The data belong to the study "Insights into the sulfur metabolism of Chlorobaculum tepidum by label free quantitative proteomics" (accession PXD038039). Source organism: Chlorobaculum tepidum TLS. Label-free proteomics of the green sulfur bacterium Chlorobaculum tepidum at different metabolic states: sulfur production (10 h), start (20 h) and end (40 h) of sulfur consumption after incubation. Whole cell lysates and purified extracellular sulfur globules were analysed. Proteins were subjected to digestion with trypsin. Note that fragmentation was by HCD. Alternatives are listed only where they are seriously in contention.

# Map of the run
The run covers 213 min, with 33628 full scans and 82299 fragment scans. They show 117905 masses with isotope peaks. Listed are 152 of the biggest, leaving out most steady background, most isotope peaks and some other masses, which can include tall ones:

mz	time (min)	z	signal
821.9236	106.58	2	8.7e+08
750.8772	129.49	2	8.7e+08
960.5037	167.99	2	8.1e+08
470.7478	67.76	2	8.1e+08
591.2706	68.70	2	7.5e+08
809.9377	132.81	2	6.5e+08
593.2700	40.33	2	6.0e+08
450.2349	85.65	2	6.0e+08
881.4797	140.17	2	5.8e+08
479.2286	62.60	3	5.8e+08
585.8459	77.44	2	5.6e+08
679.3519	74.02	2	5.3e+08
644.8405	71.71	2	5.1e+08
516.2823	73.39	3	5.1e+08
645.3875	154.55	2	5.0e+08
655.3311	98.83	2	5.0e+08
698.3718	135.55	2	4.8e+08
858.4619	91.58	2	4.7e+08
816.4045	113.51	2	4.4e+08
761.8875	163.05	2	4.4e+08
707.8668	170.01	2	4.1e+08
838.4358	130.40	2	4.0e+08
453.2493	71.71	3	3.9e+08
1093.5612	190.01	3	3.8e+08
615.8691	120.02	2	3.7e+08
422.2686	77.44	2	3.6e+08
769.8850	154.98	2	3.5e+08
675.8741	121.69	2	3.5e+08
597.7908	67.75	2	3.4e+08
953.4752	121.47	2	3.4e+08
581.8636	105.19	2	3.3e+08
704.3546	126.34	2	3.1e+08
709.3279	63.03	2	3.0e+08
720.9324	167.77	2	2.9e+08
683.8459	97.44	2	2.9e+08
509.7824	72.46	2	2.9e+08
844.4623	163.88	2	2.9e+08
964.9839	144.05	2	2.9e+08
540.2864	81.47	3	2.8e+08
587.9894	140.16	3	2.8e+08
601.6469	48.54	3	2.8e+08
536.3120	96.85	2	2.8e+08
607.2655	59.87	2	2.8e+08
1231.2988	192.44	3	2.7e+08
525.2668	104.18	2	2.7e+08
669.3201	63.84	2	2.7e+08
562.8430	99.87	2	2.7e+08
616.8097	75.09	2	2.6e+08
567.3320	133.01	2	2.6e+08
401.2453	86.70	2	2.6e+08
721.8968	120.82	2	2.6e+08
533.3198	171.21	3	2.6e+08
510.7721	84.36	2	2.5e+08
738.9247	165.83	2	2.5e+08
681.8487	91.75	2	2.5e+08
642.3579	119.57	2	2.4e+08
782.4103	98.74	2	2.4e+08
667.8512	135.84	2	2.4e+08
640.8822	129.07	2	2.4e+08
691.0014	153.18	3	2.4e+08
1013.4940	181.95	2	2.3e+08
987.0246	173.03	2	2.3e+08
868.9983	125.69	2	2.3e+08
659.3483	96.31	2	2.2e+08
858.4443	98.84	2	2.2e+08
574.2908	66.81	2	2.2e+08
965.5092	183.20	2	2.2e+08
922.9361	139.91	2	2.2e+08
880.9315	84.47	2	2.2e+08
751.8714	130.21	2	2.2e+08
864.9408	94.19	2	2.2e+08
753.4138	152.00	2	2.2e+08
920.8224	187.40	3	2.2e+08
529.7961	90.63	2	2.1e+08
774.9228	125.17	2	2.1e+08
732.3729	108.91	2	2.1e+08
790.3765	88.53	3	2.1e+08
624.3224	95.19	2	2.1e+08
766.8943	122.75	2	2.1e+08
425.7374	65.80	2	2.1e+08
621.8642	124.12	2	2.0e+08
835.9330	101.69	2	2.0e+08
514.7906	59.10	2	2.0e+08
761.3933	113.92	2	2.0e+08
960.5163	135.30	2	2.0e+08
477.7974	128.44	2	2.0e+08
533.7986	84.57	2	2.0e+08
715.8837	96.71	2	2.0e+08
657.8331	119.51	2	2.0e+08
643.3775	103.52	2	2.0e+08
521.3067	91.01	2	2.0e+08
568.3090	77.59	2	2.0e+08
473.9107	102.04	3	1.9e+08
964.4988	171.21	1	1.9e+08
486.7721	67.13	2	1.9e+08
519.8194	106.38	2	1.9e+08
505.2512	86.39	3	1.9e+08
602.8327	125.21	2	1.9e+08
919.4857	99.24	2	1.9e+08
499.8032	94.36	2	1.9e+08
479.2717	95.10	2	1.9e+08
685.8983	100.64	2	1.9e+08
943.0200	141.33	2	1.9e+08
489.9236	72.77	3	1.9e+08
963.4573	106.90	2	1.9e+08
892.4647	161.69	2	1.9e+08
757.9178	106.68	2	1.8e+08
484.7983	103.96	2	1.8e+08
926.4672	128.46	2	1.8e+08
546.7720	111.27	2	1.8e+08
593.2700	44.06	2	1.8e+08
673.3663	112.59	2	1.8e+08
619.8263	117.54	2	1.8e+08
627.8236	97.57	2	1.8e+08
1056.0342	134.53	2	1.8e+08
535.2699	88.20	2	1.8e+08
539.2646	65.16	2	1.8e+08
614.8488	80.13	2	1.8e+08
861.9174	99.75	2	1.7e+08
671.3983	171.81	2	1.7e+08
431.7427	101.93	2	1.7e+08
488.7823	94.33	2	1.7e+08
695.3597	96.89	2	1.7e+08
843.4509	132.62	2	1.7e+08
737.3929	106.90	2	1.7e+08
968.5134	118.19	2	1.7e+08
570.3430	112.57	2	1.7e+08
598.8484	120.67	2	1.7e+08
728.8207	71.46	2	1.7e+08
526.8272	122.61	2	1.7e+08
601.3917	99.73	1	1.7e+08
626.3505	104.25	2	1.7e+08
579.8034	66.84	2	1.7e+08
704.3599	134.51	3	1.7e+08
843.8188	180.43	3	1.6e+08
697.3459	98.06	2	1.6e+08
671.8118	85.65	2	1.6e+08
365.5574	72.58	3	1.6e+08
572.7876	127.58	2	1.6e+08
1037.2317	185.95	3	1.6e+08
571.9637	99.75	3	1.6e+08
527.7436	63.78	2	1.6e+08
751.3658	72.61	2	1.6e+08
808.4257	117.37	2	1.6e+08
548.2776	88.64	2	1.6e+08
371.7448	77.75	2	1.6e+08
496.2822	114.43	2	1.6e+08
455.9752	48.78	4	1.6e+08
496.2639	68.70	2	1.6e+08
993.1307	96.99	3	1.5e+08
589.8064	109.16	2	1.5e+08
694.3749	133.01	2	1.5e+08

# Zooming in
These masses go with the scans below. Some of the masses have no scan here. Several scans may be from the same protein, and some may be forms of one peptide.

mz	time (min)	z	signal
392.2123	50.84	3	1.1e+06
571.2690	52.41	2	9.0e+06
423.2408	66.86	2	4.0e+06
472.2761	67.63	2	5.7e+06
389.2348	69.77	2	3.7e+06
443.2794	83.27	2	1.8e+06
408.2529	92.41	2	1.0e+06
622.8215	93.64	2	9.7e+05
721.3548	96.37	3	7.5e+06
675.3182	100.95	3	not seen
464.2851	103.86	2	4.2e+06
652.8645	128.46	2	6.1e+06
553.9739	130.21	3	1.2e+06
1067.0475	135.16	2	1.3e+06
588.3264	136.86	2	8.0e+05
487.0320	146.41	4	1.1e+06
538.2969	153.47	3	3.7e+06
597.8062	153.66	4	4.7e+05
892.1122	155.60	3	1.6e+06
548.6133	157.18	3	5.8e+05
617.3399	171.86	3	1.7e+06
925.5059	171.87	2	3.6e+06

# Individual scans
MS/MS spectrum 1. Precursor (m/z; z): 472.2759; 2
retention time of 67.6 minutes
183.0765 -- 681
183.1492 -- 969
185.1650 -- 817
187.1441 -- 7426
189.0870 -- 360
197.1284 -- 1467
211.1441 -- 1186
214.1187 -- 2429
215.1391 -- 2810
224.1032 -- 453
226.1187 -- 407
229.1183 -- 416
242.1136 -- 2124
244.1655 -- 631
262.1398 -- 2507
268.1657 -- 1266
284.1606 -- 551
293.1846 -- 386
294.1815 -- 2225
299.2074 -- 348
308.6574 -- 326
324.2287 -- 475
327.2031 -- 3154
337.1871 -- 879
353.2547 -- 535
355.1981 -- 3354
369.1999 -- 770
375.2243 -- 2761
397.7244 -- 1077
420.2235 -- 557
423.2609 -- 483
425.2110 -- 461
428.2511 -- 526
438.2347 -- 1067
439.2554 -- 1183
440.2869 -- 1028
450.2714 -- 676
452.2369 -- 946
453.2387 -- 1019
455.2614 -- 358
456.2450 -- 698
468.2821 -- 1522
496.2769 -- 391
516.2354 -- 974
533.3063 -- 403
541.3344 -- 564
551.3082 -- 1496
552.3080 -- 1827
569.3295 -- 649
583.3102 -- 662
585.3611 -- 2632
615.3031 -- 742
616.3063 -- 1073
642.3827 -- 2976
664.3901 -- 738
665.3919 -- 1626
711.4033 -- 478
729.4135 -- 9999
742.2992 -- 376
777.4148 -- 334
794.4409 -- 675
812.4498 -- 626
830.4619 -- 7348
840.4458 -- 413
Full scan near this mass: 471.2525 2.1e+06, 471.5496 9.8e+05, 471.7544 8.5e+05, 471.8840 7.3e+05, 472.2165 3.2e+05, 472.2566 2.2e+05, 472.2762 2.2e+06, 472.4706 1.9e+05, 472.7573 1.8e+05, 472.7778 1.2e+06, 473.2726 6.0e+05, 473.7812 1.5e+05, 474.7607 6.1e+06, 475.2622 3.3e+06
Peak identities:
262.1398  y_2
375.2243  y_3
585.3611  y_5
293.1846  y_5^2
642.3827  y_6
729.4135  y_7
830.4619  y_8
215.1391  b_2
456.2450  b_5
569.3295  b_6
711.4033  y_7-H2O
812.4498  y_8-H2O
197.1284  b_2-H2O
284.1606  b_3-H2O
438.2347  b_5-H2O
187.1441  a_2
428.2511  a_5
541.3344  a_6
183.1492  internal-PL-CO
189.0870  internal-TS
211.1441  internal-PL
224.1032  internal-SGP-H2O
229.1183  internal-ID
242.1136  internal-SGP
268.1657  internal-GPL
324.2287  internal-PLI
355.1981  internal-SGPL
439.2554  internal-PLID
Rank 1: ITSGPLIDK (prob. 99%)

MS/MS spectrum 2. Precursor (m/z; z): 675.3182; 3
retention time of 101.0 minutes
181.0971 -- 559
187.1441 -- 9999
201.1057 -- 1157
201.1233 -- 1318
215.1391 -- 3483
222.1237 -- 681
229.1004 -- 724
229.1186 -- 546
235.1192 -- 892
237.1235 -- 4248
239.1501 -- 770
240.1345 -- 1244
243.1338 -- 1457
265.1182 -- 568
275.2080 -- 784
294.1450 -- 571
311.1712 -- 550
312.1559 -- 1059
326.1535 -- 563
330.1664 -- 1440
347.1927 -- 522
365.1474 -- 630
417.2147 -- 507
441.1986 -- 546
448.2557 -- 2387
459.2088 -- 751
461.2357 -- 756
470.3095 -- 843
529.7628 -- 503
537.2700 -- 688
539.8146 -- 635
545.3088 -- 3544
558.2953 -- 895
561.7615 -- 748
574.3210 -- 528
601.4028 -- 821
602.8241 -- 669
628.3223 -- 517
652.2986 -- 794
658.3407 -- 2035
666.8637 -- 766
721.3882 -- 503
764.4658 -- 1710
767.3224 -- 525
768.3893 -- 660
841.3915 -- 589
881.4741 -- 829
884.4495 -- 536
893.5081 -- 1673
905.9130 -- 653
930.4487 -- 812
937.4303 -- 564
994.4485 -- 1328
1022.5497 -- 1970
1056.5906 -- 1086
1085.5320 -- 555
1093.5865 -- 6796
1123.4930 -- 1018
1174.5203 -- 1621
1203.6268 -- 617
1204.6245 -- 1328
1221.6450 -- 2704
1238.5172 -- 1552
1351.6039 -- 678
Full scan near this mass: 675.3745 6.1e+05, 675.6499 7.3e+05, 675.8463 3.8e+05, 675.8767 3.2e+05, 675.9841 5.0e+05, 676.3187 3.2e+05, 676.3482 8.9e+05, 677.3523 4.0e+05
Peak identities:
275.2080  y_2
537.2700  y_4
652.2986  y_5
767.3224  y_6
937.4303  y_8
994.4485  y_9
1123.4930  y_10
1238.5172  y_11
1351.6039  y_12
215.1391  b_2
930.4487  y_9-CH4SO
1174.5203  y_11-CH4SO
187.1441  a_2
312.1559  internal-LES-H2O
330.1664  internal-LES
459.2088  internal-ESLE
Rank 1: TLESLEIDEGGLDDM(ox)DKK (prob. 99%)

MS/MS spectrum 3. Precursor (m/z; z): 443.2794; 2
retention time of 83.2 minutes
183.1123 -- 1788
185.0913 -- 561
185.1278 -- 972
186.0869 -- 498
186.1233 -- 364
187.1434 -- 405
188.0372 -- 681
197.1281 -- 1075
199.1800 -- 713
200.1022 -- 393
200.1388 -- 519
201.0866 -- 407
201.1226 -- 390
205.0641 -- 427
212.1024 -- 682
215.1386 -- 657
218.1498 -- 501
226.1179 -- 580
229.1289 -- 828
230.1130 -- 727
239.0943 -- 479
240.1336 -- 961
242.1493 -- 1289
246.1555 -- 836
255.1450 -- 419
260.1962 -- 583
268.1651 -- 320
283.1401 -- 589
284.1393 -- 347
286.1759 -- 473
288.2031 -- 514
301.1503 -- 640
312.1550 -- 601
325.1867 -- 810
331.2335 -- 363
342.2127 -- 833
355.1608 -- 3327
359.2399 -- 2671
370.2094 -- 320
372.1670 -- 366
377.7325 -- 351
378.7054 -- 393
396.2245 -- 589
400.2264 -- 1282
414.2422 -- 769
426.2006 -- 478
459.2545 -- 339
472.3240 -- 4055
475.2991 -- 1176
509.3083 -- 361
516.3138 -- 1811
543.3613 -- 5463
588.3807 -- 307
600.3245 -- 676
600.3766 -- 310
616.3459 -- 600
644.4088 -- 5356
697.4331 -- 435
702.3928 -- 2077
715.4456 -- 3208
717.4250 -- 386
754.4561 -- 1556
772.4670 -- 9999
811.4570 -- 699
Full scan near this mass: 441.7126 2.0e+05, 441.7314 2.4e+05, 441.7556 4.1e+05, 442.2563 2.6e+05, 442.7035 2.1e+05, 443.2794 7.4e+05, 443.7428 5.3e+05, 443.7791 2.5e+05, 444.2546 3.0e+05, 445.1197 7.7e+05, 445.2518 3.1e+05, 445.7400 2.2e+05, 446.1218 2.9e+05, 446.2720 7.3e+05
Peak identities:
246.1555  y_2
359.2399  y_3
472.3240  y_4
543.3613  y_5
644.4088  y_6
715.4456  y_7
772.4670  y_8
242.1493  b_3
229.1289  y_2-NH3
342.2127  y_3-NH3
697.4331  y_7-H2O
754.4561  y_8-H2O
377.7325  y_8-H2O^2
325.1867  b_4-H2O
396.2245  b_5-H2O
509.3083  b_6-H2O
185.1278  internal-AI
212.1024  internal-GAT-H2O
230.1130  internal-GAT
268.1651  internal-TAI-H2O
286.1759  internal-TAI
301.1503  internal-GATA
Rank 1: LGATAIIAR (prob. 99%)

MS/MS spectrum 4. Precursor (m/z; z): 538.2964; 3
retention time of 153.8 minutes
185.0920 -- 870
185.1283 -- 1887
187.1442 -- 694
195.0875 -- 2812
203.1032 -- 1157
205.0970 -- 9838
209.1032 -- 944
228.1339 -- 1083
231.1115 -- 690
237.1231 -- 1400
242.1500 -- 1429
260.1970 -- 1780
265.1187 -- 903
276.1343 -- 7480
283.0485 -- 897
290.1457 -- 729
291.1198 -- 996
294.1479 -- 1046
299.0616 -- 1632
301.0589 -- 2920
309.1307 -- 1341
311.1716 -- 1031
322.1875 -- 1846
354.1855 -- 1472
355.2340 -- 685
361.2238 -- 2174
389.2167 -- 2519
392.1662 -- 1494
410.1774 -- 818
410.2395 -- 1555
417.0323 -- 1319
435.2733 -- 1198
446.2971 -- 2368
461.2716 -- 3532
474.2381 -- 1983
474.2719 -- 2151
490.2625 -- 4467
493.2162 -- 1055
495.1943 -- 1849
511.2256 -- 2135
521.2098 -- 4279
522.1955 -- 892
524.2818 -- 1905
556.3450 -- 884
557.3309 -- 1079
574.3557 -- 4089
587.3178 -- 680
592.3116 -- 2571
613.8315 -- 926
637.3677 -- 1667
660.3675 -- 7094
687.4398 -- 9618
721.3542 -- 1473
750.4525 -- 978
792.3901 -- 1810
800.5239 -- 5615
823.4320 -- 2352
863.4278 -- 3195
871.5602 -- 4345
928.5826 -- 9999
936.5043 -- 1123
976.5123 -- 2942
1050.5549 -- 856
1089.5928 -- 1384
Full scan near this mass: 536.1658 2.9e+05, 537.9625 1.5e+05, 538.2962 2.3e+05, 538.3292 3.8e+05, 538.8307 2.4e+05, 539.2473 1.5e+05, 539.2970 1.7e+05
Peak identities:
260.1970  y_2
461.2716  y_5
592.3116  y_6
721.3542  y_7
792.3901  y_8
863.4278  y_9
976.5123  y_10
1089.5928  y_11
613.8315  y_12^2
203.1032  b_2
524.2818  b_5
637.3677  b_6
750.4525  b_7
185.0920  b_2-H2O
Rank 1: TTLAHIIAAEMGGSIK (prob. 99%)
Probably co-isolated: FGALIQSVLK, charge 2, m/z 538.33; its peaks: b_2 205.0970, b_3 276.1343, b_4 389.2167, y_4 446.2971, y_5 574.3557, y_6 687.4398, y_7 800.5239, y_8 871.5602, y_9 928.5826

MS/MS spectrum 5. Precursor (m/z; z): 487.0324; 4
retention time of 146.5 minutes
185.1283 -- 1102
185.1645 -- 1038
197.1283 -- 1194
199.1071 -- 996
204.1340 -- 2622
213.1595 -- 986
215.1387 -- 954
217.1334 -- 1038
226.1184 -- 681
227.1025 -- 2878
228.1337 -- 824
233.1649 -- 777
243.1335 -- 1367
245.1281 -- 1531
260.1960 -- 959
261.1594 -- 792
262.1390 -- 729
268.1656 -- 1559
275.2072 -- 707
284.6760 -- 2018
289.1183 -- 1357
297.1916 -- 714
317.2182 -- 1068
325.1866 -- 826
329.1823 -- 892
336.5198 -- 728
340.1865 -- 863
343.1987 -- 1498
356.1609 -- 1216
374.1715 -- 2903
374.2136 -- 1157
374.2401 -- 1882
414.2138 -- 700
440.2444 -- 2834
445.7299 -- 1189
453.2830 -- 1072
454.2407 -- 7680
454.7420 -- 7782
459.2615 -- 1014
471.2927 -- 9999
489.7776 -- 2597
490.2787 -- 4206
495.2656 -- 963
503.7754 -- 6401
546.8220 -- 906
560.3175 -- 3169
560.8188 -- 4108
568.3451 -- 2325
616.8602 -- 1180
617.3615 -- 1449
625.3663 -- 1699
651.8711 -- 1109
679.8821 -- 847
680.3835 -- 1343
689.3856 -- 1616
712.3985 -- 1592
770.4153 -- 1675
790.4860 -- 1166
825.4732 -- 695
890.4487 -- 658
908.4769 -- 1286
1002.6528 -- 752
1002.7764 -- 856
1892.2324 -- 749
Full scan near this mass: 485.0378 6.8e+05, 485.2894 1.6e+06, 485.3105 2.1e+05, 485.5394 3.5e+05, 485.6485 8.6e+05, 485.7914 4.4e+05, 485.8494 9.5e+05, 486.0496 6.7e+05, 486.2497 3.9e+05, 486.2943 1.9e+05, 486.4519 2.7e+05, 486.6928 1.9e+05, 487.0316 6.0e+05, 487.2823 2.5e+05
Peak identities:
204.1340  y_2
317.2182  y_3
374.2401  y_4
471.2927  y_5
568.3451  y_6
284.6760  y_6^2
625.3663  y_7
712.3985  y_8
770.4153  b_7
454.2407  b_8^2
503.7754  b_9^2
560.3175  b_10^2
616.8602  b_11^2
890.4487  b_8-NH3
445.7299  b_8-NH3^2
495.2656  b_9-NH3^2
679.8821  b_13-H2O^2
185.1283  internal-AL
185.1645  internal-VL-CO
213.1595  internal-VL
228.1337  internal-GLG
268.1656  internal-PGL
325.1866  internal-PGLG
454.7420  b_8^2 iso1
560.8188  b_10^2 iso1
617.3615  b_11^2 iso1
680.3835  b_13-H2O^2 iso1
Rank 1: KRGEALDHVLLSGPPGLGK via the M+1 peak (prob. 99%)

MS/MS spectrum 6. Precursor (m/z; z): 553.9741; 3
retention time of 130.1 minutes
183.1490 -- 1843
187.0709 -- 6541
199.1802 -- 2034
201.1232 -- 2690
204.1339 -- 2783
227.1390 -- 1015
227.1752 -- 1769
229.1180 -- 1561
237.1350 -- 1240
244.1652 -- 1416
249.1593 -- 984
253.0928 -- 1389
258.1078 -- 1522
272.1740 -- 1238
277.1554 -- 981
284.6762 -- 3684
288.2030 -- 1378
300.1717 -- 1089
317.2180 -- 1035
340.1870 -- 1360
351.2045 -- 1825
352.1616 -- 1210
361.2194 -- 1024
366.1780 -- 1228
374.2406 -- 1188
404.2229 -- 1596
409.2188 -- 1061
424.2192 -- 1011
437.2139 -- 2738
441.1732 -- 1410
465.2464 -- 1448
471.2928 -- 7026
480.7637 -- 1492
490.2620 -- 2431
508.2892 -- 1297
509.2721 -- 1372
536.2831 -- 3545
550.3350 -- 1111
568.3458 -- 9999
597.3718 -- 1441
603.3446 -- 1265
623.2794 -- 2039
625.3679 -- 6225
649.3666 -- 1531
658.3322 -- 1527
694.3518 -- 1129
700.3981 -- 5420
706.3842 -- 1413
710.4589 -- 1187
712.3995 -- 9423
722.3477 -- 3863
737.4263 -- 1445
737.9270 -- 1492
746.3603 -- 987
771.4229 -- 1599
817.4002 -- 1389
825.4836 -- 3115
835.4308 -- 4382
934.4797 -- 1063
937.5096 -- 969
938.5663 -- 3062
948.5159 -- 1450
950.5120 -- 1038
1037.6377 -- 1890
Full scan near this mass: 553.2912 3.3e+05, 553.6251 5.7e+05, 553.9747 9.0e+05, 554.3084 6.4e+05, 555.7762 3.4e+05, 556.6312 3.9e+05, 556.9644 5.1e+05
Peak identities:
204.1339  y_2
317.2180  y_3
374.2406  y_4
471.2928  y_5
568.3458  y_6
284.6762  y_6^2
625.3679  y_7
712.3995  y_8
825.4836  y_9
938.5663  y_10
1037.6377  y_11
737.4263  y_15^2
187.0709  b_2
258.1078  b_3
623.2794  b_6
722.3477  b_7
835.4308  b_8
948.5159  b_9
409.2188  b_8-H2O^2
509.2721  b_10-H2O^2
694.3518  a_7
199.1802  internal-LL-CO
201.1232  internal-LS
227.1752  internal-LL
237.1350  internal-HV
253.0928  internal-DH
352.1616  internal-DHV
366.1780  internal-LDH
437.2139  internal-ALDH
465.2464  internal-LDHV
737.9270  y_15^2 iso1
Rank 1: GEALDHVLLSGPPGLGK (prob. 99%)
Probably co-isolated: DLAM(ox)QVAAAAPIEVSR, charge 3, m/z 553.29; its peaks: b_2 229.1180, y_3 361.2194, y_4 490.2620, y_5 603.3446, y_6 700.3981

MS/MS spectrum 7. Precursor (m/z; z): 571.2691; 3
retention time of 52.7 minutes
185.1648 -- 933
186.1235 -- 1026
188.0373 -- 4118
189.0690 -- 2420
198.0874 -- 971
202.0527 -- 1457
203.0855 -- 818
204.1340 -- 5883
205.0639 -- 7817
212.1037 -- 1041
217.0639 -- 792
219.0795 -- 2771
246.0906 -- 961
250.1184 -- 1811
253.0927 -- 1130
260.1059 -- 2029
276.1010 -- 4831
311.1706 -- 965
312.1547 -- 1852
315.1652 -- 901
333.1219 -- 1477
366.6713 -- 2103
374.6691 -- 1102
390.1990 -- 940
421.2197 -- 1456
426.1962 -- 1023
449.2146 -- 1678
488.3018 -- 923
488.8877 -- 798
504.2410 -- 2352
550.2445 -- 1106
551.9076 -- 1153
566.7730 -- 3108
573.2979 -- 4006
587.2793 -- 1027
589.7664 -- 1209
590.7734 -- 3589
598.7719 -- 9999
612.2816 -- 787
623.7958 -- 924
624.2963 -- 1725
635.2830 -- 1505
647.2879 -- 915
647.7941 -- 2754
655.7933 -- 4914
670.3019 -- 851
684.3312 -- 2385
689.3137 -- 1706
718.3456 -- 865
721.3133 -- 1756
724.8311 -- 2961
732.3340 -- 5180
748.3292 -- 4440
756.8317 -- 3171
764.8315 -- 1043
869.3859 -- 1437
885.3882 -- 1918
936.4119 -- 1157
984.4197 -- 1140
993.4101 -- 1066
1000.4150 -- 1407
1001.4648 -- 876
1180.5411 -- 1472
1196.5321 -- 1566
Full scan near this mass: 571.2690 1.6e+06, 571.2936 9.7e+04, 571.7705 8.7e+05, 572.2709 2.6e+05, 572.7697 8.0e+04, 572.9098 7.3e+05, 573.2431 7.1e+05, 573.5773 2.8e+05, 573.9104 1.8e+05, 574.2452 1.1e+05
Peak identities: none
Rank 1: unidentified

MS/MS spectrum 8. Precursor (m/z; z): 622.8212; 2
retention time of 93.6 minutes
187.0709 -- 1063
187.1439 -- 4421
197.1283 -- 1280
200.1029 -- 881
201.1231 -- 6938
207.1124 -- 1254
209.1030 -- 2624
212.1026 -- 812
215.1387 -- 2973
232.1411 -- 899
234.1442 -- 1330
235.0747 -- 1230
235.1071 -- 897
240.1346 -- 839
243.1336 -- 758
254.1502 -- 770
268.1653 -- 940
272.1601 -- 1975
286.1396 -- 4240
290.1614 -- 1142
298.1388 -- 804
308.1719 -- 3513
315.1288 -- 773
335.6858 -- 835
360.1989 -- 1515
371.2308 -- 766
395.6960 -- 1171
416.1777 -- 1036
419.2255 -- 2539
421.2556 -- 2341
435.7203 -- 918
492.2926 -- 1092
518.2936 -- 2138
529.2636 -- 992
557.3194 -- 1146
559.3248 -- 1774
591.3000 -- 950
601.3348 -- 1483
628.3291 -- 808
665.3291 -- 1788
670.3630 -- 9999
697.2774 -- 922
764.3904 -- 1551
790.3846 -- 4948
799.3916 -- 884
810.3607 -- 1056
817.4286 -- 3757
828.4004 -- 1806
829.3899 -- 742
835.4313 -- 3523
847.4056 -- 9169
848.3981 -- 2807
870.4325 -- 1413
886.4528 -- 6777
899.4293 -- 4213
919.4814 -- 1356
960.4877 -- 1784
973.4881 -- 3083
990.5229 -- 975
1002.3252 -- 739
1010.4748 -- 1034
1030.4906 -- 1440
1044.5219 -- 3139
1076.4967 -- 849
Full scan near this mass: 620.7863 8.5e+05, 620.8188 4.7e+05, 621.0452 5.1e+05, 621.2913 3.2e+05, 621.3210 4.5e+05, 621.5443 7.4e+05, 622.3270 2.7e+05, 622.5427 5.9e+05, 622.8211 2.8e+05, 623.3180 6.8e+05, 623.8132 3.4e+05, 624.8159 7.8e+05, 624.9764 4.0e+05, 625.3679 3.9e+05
Peak identities: none
Rank 1: not identified
Seems to contain ions of: GVEIGPAFDNAR, charge 2, m/z 623.31; its peaks: b_3 286.1396, y_3 360.1989, y_7 790.3846, y_8 847.4056, y_9 960.4877

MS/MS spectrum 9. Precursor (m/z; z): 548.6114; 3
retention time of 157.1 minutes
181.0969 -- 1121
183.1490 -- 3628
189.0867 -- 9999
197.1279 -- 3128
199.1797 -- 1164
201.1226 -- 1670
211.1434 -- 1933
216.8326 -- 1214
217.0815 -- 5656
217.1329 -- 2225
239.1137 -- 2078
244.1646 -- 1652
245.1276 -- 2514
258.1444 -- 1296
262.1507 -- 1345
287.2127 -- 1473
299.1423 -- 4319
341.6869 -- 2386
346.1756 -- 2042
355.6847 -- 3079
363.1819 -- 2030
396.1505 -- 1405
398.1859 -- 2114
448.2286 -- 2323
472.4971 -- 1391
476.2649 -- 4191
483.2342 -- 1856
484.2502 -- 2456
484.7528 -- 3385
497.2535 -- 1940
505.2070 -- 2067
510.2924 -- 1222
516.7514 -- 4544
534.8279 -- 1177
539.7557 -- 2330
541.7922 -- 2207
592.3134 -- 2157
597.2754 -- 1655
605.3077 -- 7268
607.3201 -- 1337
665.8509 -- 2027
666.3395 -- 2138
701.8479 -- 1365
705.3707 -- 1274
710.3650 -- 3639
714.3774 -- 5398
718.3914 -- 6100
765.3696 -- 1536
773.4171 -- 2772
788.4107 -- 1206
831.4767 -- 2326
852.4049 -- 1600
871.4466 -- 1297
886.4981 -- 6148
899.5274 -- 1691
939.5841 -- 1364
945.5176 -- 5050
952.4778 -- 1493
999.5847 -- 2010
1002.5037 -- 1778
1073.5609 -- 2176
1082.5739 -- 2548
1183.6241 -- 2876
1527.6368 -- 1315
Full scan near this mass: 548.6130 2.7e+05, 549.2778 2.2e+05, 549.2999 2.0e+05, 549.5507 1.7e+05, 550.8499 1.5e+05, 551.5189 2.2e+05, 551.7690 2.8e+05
Peak identities:
363.1819  y_3
476.2649  y_4
605.3077  y_5
718.3914  y_6
831.4767  y_7
945.5176  y_8
1082.5739  y_9
541.7922  y_9^2
1183.6241  y_10
592.3134  y_10^2
665.8509  y_11^2
714.3774  y_12^2
217.0815  b_2
705.3707  y_12-H2O^2
189.0867  a_2
346.1756  internal-PFT
483.2342  internal-PFTH
597.2754  internal-PFTHN
710.3650  internal-PFTHNL
Rank 1: SEPFTHNLLELMGR (prob. 99%)

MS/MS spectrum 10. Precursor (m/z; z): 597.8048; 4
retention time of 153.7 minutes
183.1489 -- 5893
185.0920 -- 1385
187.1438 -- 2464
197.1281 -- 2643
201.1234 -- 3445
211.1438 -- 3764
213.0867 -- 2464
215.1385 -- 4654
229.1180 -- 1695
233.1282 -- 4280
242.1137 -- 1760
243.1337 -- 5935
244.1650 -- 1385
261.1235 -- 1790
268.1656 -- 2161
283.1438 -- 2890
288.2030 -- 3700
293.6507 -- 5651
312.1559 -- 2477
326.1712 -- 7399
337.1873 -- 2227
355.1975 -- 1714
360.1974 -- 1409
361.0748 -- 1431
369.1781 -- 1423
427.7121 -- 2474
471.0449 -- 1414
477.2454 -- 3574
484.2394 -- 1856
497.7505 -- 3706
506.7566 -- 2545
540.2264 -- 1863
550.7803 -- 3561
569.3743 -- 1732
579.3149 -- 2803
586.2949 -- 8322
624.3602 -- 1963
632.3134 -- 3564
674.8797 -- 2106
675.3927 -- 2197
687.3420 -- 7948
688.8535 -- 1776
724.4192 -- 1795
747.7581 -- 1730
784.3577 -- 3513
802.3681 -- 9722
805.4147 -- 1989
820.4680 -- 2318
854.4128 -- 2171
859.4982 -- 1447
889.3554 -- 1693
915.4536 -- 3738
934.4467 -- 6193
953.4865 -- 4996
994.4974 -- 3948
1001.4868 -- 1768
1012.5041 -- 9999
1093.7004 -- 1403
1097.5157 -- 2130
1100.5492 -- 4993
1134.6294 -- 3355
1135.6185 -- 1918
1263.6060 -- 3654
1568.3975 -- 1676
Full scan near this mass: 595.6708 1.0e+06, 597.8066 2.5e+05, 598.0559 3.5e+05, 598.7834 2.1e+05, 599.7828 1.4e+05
Peak identities:
360.1974  y_3
586.2949  y_5
293.6507  y_5^2
687.3420  y_6
802.3681  y_7
915.4536  y_8
1012.5041  y_9
506.7566  y_9^2
854.4128  b_8
427.7121  b_8^2
953.4865  b_9
477.2454  b_9^2
1100.5492  b_10
550.7803  b_10^2
1263.6060  b_11
632.3134  b_11^2
688.8535  b_12^2
784.3577  y_7-H2O
994.4974  y_9-H2O
497.7505  y_9-H2O^2
183.1489  internal-LP-CO
185.0920  internal-PD-CO
201.1234  internal-LD-CO
211.1438  internal-LP
213.0867  internal-PD
229.1180  internal-LD
233.1282  internal-YP-CO
261.1235  internal-YP
326.1712  internal-PLD
Rank 1: KHYPDAAAVFYLPLDTPENAR (prob. 99%)

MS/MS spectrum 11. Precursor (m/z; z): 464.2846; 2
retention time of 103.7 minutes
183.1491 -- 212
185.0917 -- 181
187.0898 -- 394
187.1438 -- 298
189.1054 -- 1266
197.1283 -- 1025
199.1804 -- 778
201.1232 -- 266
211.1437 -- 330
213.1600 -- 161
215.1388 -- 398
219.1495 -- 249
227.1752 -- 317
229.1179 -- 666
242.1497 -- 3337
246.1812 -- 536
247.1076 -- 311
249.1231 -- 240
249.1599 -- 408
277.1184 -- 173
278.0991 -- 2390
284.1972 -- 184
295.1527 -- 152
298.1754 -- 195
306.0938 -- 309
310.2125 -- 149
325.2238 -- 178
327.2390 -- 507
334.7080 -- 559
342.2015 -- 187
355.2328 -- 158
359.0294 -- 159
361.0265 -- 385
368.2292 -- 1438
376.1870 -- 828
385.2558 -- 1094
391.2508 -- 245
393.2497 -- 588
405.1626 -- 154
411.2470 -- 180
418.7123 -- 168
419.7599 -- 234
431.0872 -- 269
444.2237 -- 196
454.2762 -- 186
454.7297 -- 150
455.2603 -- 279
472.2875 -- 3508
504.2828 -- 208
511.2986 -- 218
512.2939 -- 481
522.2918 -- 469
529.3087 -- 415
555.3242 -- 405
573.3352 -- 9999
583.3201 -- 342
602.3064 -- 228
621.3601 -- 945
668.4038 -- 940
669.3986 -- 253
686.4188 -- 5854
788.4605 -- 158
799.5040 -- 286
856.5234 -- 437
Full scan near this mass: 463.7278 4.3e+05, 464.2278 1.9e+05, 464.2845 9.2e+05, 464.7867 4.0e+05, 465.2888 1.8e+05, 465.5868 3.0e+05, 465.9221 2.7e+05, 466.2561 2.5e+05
Peak identities:
385.2558  y_3
472.2875  y_4
573.3352  y_5
686.4188  y_6
799.5040  y_7
856.5234  y_8
242.1497  b_3
355.2328  b_4
368.2292  y_3-NH3
454.2762  y_4-H2O
455.2603  y_4-NH3
555.3242  y_5-H2O
668.4038  y_6-H2O
669.3986  y_6-NH3
334.7080  y_6-H2O^2
391.2508  y_7-H2O^2
419.7599  y_8-H2O^2
327.2390  a_4
183.1491  internal-PL-CO
185.0917  internal-SP
187.1438  internal-LT-CO
197.1283  internal-LT-H2O
199.1804  internal-LL-CO
211.1437  internal-PL
215.1388  internal-LT
227.1752  internal-LL
284.1972  internal-GLL
298.1754  internal-SPL
Rank 1: AGLLTSPLR (prob. 99%)

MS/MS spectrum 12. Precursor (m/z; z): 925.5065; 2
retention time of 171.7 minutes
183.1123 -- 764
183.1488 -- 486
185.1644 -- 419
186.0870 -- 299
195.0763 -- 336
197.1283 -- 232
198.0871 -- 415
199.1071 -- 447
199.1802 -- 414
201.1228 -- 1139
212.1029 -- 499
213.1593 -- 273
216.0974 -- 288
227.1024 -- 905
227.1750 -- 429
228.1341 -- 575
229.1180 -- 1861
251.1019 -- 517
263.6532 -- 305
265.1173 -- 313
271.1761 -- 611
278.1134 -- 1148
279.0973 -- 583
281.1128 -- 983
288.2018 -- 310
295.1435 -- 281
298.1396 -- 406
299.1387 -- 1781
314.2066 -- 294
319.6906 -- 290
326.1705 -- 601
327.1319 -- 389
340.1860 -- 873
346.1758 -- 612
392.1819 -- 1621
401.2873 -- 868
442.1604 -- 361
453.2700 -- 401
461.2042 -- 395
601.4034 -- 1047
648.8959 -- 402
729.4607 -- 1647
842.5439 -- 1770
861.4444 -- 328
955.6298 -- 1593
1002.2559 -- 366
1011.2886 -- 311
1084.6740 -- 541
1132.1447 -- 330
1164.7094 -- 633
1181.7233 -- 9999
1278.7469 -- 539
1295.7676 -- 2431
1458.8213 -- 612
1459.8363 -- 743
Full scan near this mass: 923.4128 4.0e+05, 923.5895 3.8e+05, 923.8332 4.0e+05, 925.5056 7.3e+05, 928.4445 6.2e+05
Peak identities:
288.2018  y_2
401.2873  y_3
601.4034  y_5
729.4607  y_6
842.5439  y_7
955.6298  y_8
1084.6740  y_9
1181.7233  y_10
1295.7676  y_11
1458.8213  y_12
229.1180  b_2
392.1819  b_3
271.1761  y_2-NH3
1278.7469  y_11-NH3
201.1228  a_2
198.0871  internal-QS-H2O
199.1071  internal-PE-CO
199.1802  internal-LL-CO
212.1029  internal-NP
216.0974  internal-QS
227.1024  internal-PE
227.1750  internal-LL
251.1019  internal-DY-CO
278.1134  internal-YN
279.0973  internal-DY
299.1387  internal-YY-CO
314.2066  internal-SII
327.1319  internal-YY
340.1860  internal-PEL
442.1604  internal-DYY
453.2700  internal-PELL
1459.8363  y_12 iso1
Rank 1: LDYYNPELLQSIIIR (prob. 99%)

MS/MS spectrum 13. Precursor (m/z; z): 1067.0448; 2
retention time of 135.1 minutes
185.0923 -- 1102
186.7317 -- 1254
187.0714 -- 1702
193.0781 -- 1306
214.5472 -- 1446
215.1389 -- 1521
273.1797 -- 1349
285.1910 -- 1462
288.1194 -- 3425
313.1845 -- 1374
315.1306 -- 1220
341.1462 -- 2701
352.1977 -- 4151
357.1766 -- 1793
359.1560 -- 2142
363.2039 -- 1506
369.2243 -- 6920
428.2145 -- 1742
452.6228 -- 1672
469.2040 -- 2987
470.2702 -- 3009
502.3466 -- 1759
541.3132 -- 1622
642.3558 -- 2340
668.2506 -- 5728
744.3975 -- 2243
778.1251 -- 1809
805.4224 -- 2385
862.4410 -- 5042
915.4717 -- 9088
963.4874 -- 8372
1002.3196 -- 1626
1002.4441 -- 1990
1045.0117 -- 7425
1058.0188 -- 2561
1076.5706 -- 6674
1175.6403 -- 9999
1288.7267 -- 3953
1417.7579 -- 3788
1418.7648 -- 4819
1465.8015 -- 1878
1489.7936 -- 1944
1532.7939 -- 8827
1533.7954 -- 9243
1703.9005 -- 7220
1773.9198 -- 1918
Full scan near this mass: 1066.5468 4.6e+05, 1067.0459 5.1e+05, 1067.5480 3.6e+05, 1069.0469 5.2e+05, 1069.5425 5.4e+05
Peak identities: none
Rank 1: no reliable match
Seems to contain ions of: TADAAGIDEIVITGYTATPPR, charge 2, m/z 1066.55; its peaks: b_3 288.1194, b_4 359.1560, y_3 369.2243, y_4 470.2702, y_5 541.3132, y_6 642.3558, y_7 805.4224, y_8 862.4410, y_9 963.4874, y_10 1076.5706, y_11 1175.6403, y_12 1288.7267, y_14 1532.7939

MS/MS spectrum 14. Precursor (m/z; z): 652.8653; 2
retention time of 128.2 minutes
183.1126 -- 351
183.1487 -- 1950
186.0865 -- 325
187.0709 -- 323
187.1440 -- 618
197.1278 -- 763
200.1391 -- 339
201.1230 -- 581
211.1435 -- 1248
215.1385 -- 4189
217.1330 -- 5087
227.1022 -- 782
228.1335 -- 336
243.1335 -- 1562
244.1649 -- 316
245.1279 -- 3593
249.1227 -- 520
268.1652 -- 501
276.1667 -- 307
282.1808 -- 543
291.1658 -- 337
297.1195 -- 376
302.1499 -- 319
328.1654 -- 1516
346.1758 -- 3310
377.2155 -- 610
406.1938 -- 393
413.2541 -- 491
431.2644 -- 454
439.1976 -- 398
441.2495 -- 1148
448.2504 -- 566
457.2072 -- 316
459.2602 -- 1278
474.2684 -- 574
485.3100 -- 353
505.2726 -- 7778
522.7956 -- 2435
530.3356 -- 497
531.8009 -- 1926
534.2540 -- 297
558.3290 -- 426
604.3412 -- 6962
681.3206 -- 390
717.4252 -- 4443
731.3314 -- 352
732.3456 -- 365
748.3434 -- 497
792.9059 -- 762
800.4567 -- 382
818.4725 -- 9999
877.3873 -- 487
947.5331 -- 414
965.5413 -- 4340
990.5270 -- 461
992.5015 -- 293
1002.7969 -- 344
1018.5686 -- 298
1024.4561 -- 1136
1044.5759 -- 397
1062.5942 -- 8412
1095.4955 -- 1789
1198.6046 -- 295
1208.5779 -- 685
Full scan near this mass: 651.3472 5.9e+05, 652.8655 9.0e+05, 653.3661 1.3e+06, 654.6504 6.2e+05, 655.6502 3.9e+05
Peak identities:
276.1667  y_2
377.2155  y_3
448.2504  y_4
505.2726  y_5
604.3412  y_6
717.4252  y_7
818.4725  y_8
965.5413  y_9
1062.5942  y_10
531.8009  y_10^2
243.1335  b_2
800.4567  b_7
947.5331  y_9-H2O
474.2684  y_9-H2O^2
1044.5759  y_10-H2O
522.7956  y_10-H2O^2
215.1385  a_2
217.1330  internal-PF-CO
227.1022  internal-EP
228.1335  internal-VGA
245.1279  internal-PF
249.1227  internal-FT
328.1654  internal-PFT-H2O
346.1758  internal-PFT
459.2602  internal-PFTL
558.3290  internal-PFTLV
Rank 1: LEPFTLVGATTR (prob. 99%)

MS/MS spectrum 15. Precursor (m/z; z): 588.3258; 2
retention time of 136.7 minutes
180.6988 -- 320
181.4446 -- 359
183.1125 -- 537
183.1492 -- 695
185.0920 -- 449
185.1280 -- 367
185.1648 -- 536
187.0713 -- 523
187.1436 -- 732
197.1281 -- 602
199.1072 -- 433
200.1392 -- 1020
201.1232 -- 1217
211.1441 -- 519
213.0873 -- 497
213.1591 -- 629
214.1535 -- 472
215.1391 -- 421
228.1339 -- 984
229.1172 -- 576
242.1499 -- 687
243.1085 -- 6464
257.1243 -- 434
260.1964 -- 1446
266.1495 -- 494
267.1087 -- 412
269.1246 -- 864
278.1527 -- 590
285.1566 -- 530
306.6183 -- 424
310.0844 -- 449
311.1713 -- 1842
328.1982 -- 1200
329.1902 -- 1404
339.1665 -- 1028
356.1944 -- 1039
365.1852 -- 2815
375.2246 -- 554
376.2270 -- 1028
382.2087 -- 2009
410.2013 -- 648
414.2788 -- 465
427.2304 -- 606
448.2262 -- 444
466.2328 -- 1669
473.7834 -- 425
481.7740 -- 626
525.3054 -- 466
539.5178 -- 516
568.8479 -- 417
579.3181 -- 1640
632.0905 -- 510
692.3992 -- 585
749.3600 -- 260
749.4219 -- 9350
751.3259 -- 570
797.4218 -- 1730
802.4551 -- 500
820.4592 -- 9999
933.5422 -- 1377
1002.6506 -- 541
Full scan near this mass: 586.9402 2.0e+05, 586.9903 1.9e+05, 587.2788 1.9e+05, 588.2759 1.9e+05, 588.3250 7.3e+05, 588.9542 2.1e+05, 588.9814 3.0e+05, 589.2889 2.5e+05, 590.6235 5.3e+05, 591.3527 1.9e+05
Peak identities:
278.1527  y_2
365.1852  y_3
466.2328  y_4
579.3181  y_5
692.3992  y_6
749.4219  y_7
820.4592  y_8
933.5422  y_9
243.1085  b_3
356.1944  b_4
427.2304  b_5
448.2262  y_4-H2O
802.4551  y_8-H2O
339.1665  b_4-NH3
410.2013  b_5-NH3
328.1982  a_4
185.1280  internal-LA
187.1436  internal-LT-CO
197.1281  internal-LT-H2O
200.1392  internal-NL-CO
215.1391  internal-LT
228.1339  internal-NL
242.1499  internal-LAG
285.1566  internal-GNL
Rank 1: AGNLAGLLTSMK (prob. 99%)

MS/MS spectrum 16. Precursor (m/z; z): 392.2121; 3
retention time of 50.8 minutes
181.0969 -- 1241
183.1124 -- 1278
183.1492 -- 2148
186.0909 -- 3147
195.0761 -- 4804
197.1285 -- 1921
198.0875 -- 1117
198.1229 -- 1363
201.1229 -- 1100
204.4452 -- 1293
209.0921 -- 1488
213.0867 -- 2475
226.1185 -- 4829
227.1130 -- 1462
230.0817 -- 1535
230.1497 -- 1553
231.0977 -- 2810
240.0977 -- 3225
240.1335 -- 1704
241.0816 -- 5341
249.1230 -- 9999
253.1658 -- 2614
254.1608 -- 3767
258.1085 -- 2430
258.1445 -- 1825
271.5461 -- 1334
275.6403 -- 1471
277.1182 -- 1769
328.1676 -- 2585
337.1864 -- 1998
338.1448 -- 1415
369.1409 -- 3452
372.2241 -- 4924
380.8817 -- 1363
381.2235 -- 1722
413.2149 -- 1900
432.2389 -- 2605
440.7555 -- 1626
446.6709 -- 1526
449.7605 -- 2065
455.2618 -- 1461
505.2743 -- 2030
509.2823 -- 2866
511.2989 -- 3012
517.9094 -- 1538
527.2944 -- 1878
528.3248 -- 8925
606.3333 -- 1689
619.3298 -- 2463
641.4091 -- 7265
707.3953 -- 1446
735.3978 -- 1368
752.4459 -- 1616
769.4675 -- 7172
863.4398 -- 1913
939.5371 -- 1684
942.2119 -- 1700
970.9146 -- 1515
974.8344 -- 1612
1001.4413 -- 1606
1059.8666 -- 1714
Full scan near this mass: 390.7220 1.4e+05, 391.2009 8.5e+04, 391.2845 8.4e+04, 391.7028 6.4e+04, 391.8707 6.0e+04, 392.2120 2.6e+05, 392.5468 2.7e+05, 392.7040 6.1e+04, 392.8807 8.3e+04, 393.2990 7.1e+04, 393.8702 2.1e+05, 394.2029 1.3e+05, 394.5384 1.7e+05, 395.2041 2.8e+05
Peak identities:
372.2241  y_3
528.3248  y_4
641.4091  y_5
769.4675  y_6
449.7605  y_7^2
277.1182  b_2
258.1445  y_2-NH3
511.2989  y_4-NH3
752.4459  y_6-NH3
440.7555  y_7-H2O^2
505.2743  y_8-H2O^2
249.1230  a_2
527.2944  internal-EQIR
Rank 1: FEEQIRPQK (prob. 99%)

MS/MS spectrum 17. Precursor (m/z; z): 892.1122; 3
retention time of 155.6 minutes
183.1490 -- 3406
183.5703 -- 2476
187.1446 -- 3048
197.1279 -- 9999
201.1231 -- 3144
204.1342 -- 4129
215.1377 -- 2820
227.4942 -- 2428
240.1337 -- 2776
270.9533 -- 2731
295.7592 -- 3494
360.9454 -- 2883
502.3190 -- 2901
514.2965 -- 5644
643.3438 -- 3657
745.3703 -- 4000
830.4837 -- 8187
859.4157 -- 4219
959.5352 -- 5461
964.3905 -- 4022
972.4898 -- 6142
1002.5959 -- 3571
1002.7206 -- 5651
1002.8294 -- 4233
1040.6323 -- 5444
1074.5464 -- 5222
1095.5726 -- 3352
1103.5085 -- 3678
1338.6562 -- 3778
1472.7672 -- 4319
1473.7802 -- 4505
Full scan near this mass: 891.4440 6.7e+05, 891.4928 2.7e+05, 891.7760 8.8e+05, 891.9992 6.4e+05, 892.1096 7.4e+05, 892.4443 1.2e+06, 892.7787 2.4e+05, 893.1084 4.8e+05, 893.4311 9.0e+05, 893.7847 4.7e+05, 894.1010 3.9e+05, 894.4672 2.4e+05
Peak identities:
514.2965  y_4
643.3438  y_5
859.4157  y_7
972.4898  y_8
Rank 1: YGNSPEATGLIEAGAATVITDEPELR (prob. 60%)

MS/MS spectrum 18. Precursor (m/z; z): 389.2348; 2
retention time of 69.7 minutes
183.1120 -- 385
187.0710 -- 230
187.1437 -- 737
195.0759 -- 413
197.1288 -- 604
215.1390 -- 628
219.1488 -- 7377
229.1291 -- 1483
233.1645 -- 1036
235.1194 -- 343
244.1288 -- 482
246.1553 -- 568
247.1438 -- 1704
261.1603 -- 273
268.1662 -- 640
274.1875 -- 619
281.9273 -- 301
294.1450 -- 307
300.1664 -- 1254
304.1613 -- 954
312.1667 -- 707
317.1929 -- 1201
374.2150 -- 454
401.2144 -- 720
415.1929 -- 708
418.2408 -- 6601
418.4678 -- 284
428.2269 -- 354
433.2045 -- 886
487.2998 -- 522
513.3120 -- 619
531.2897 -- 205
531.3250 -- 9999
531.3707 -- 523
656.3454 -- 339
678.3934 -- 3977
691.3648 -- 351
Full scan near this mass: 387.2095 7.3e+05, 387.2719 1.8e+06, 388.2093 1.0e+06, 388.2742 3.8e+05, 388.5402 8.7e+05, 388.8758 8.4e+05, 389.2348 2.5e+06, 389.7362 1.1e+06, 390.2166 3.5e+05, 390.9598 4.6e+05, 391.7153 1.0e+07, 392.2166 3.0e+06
Peak identities:
246.1553  y_2
317.1929  y_3
418.2408  y_4
531.3250  y_5
678.3934  y_6
247.1438  b_2
300.1664  y_3-NH3
401.2144  y_4-NH3
513.3120  y_5-H2O
219.1488  a_2
187.1437  internal-IT-CO
197.1288  internal-IT-H2O
215.1390  internal-IT
233.1645  internal-FI-CO
244.1288  internal-TAA
261.1603  internal-FI
Rank 1: VFITAAR (prob. 99%)

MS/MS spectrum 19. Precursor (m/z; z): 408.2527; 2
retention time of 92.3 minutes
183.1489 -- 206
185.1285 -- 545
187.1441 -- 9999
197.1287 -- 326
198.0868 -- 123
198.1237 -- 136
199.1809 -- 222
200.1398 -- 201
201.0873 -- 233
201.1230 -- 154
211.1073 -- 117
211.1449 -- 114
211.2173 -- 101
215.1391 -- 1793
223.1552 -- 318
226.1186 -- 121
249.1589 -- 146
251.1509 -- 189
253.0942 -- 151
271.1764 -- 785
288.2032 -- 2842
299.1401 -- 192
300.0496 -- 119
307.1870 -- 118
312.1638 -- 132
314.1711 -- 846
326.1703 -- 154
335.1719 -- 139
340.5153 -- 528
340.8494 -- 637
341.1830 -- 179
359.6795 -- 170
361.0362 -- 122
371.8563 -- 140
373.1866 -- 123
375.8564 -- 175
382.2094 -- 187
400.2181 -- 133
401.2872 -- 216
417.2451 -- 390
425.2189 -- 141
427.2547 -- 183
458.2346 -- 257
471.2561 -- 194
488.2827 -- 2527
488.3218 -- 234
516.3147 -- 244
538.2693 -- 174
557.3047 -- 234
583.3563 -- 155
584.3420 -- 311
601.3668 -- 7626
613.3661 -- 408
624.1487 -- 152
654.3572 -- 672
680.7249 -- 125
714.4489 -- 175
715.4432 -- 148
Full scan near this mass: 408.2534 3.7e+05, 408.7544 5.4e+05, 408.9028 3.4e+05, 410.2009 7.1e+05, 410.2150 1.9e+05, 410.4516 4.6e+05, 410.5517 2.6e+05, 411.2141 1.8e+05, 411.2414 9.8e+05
Peak identities:
288.2032  y_2
417.2451  y_3
488.2827  y_4
601.3668  y_5
714.4489  y_6
215.1391  b_2
271.1764  y_2-NH3
400.2181  y_3-NH3
471.2561  y_4-NH3
583.3563  y_5-H2O
584.3420  y_5-NH3
197.1287  b_2-H2O
187.1441  a_2
185.1285  internal-IA
201.0873  internal-AE
314.1711  internal-IAE
427.2547  internal-IIAE
Rank 1: TIIAELR (prob. 99%)

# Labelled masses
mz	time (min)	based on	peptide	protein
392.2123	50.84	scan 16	FEEQIRPQK	ruvB
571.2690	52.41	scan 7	no label	-
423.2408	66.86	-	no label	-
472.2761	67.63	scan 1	ITSGPLIDK	ruvB
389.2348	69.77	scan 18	VFITAAR	ruvB
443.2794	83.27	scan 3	LGATAIIAR	kdtA
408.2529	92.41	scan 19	TIIAELR	kdtA
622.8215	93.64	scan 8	no label	-
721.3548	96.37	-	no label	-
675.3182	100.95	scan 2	TLESLEIDEGGLDDM(ox)DKK	ruvB
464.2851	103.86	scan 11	AGLLTSPLR	ruvB
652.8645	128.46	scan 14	LEPFTLVGATTR	ruvB
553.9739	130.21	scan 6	GEALDHVLLSGPPGLGK	ruvB
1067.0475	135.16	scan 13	no label	-
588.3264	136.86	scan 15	AGNLAGLLTSMK	ruvB
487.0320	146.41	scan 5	KRGEALDHVLLSGPPGLGK via the M+1 peak	ruvB
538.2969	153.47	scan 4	TTLAHIIAAEMGGSIK	ruvB
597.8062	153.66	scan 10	KHYPDAAAVFYLPLDTPENAR	kdtA
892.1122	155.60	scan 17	YGNSPEATGLIEAGAATVITDEPELR (uncertain)	kdtA, if the peptide is right
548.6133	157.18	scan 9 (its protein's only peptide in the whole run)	SEPFTHNLLELMGR	rluD (rests on one peptide)
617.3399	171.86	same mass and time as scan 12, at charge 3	LDYYNPELLQSIIIR	ruvB
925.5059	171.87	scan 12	LDYYNPELLQSIIIR	ruvB

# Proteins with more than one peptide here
- Scans 1, 2, 4, 5, 6, 11, 12, 14, 15, 16 and 18: 11 peptides of Holliday junction branch migration complex subunit RuvB (ruvB, Q8KC00). These scans cover residues 17-25, 41-103, 150-170, 179-193 and 248-265 of its 344 residues.
- Scans 3, 10 and 19: 3 peptides of 3-deoxy-D-manno-octulosonic acid transferase (kdtA, Q8KET9). These scans cover residues 73-79, 101-121 and 410-418 of its 428 residues. Scan 17 may belong here too.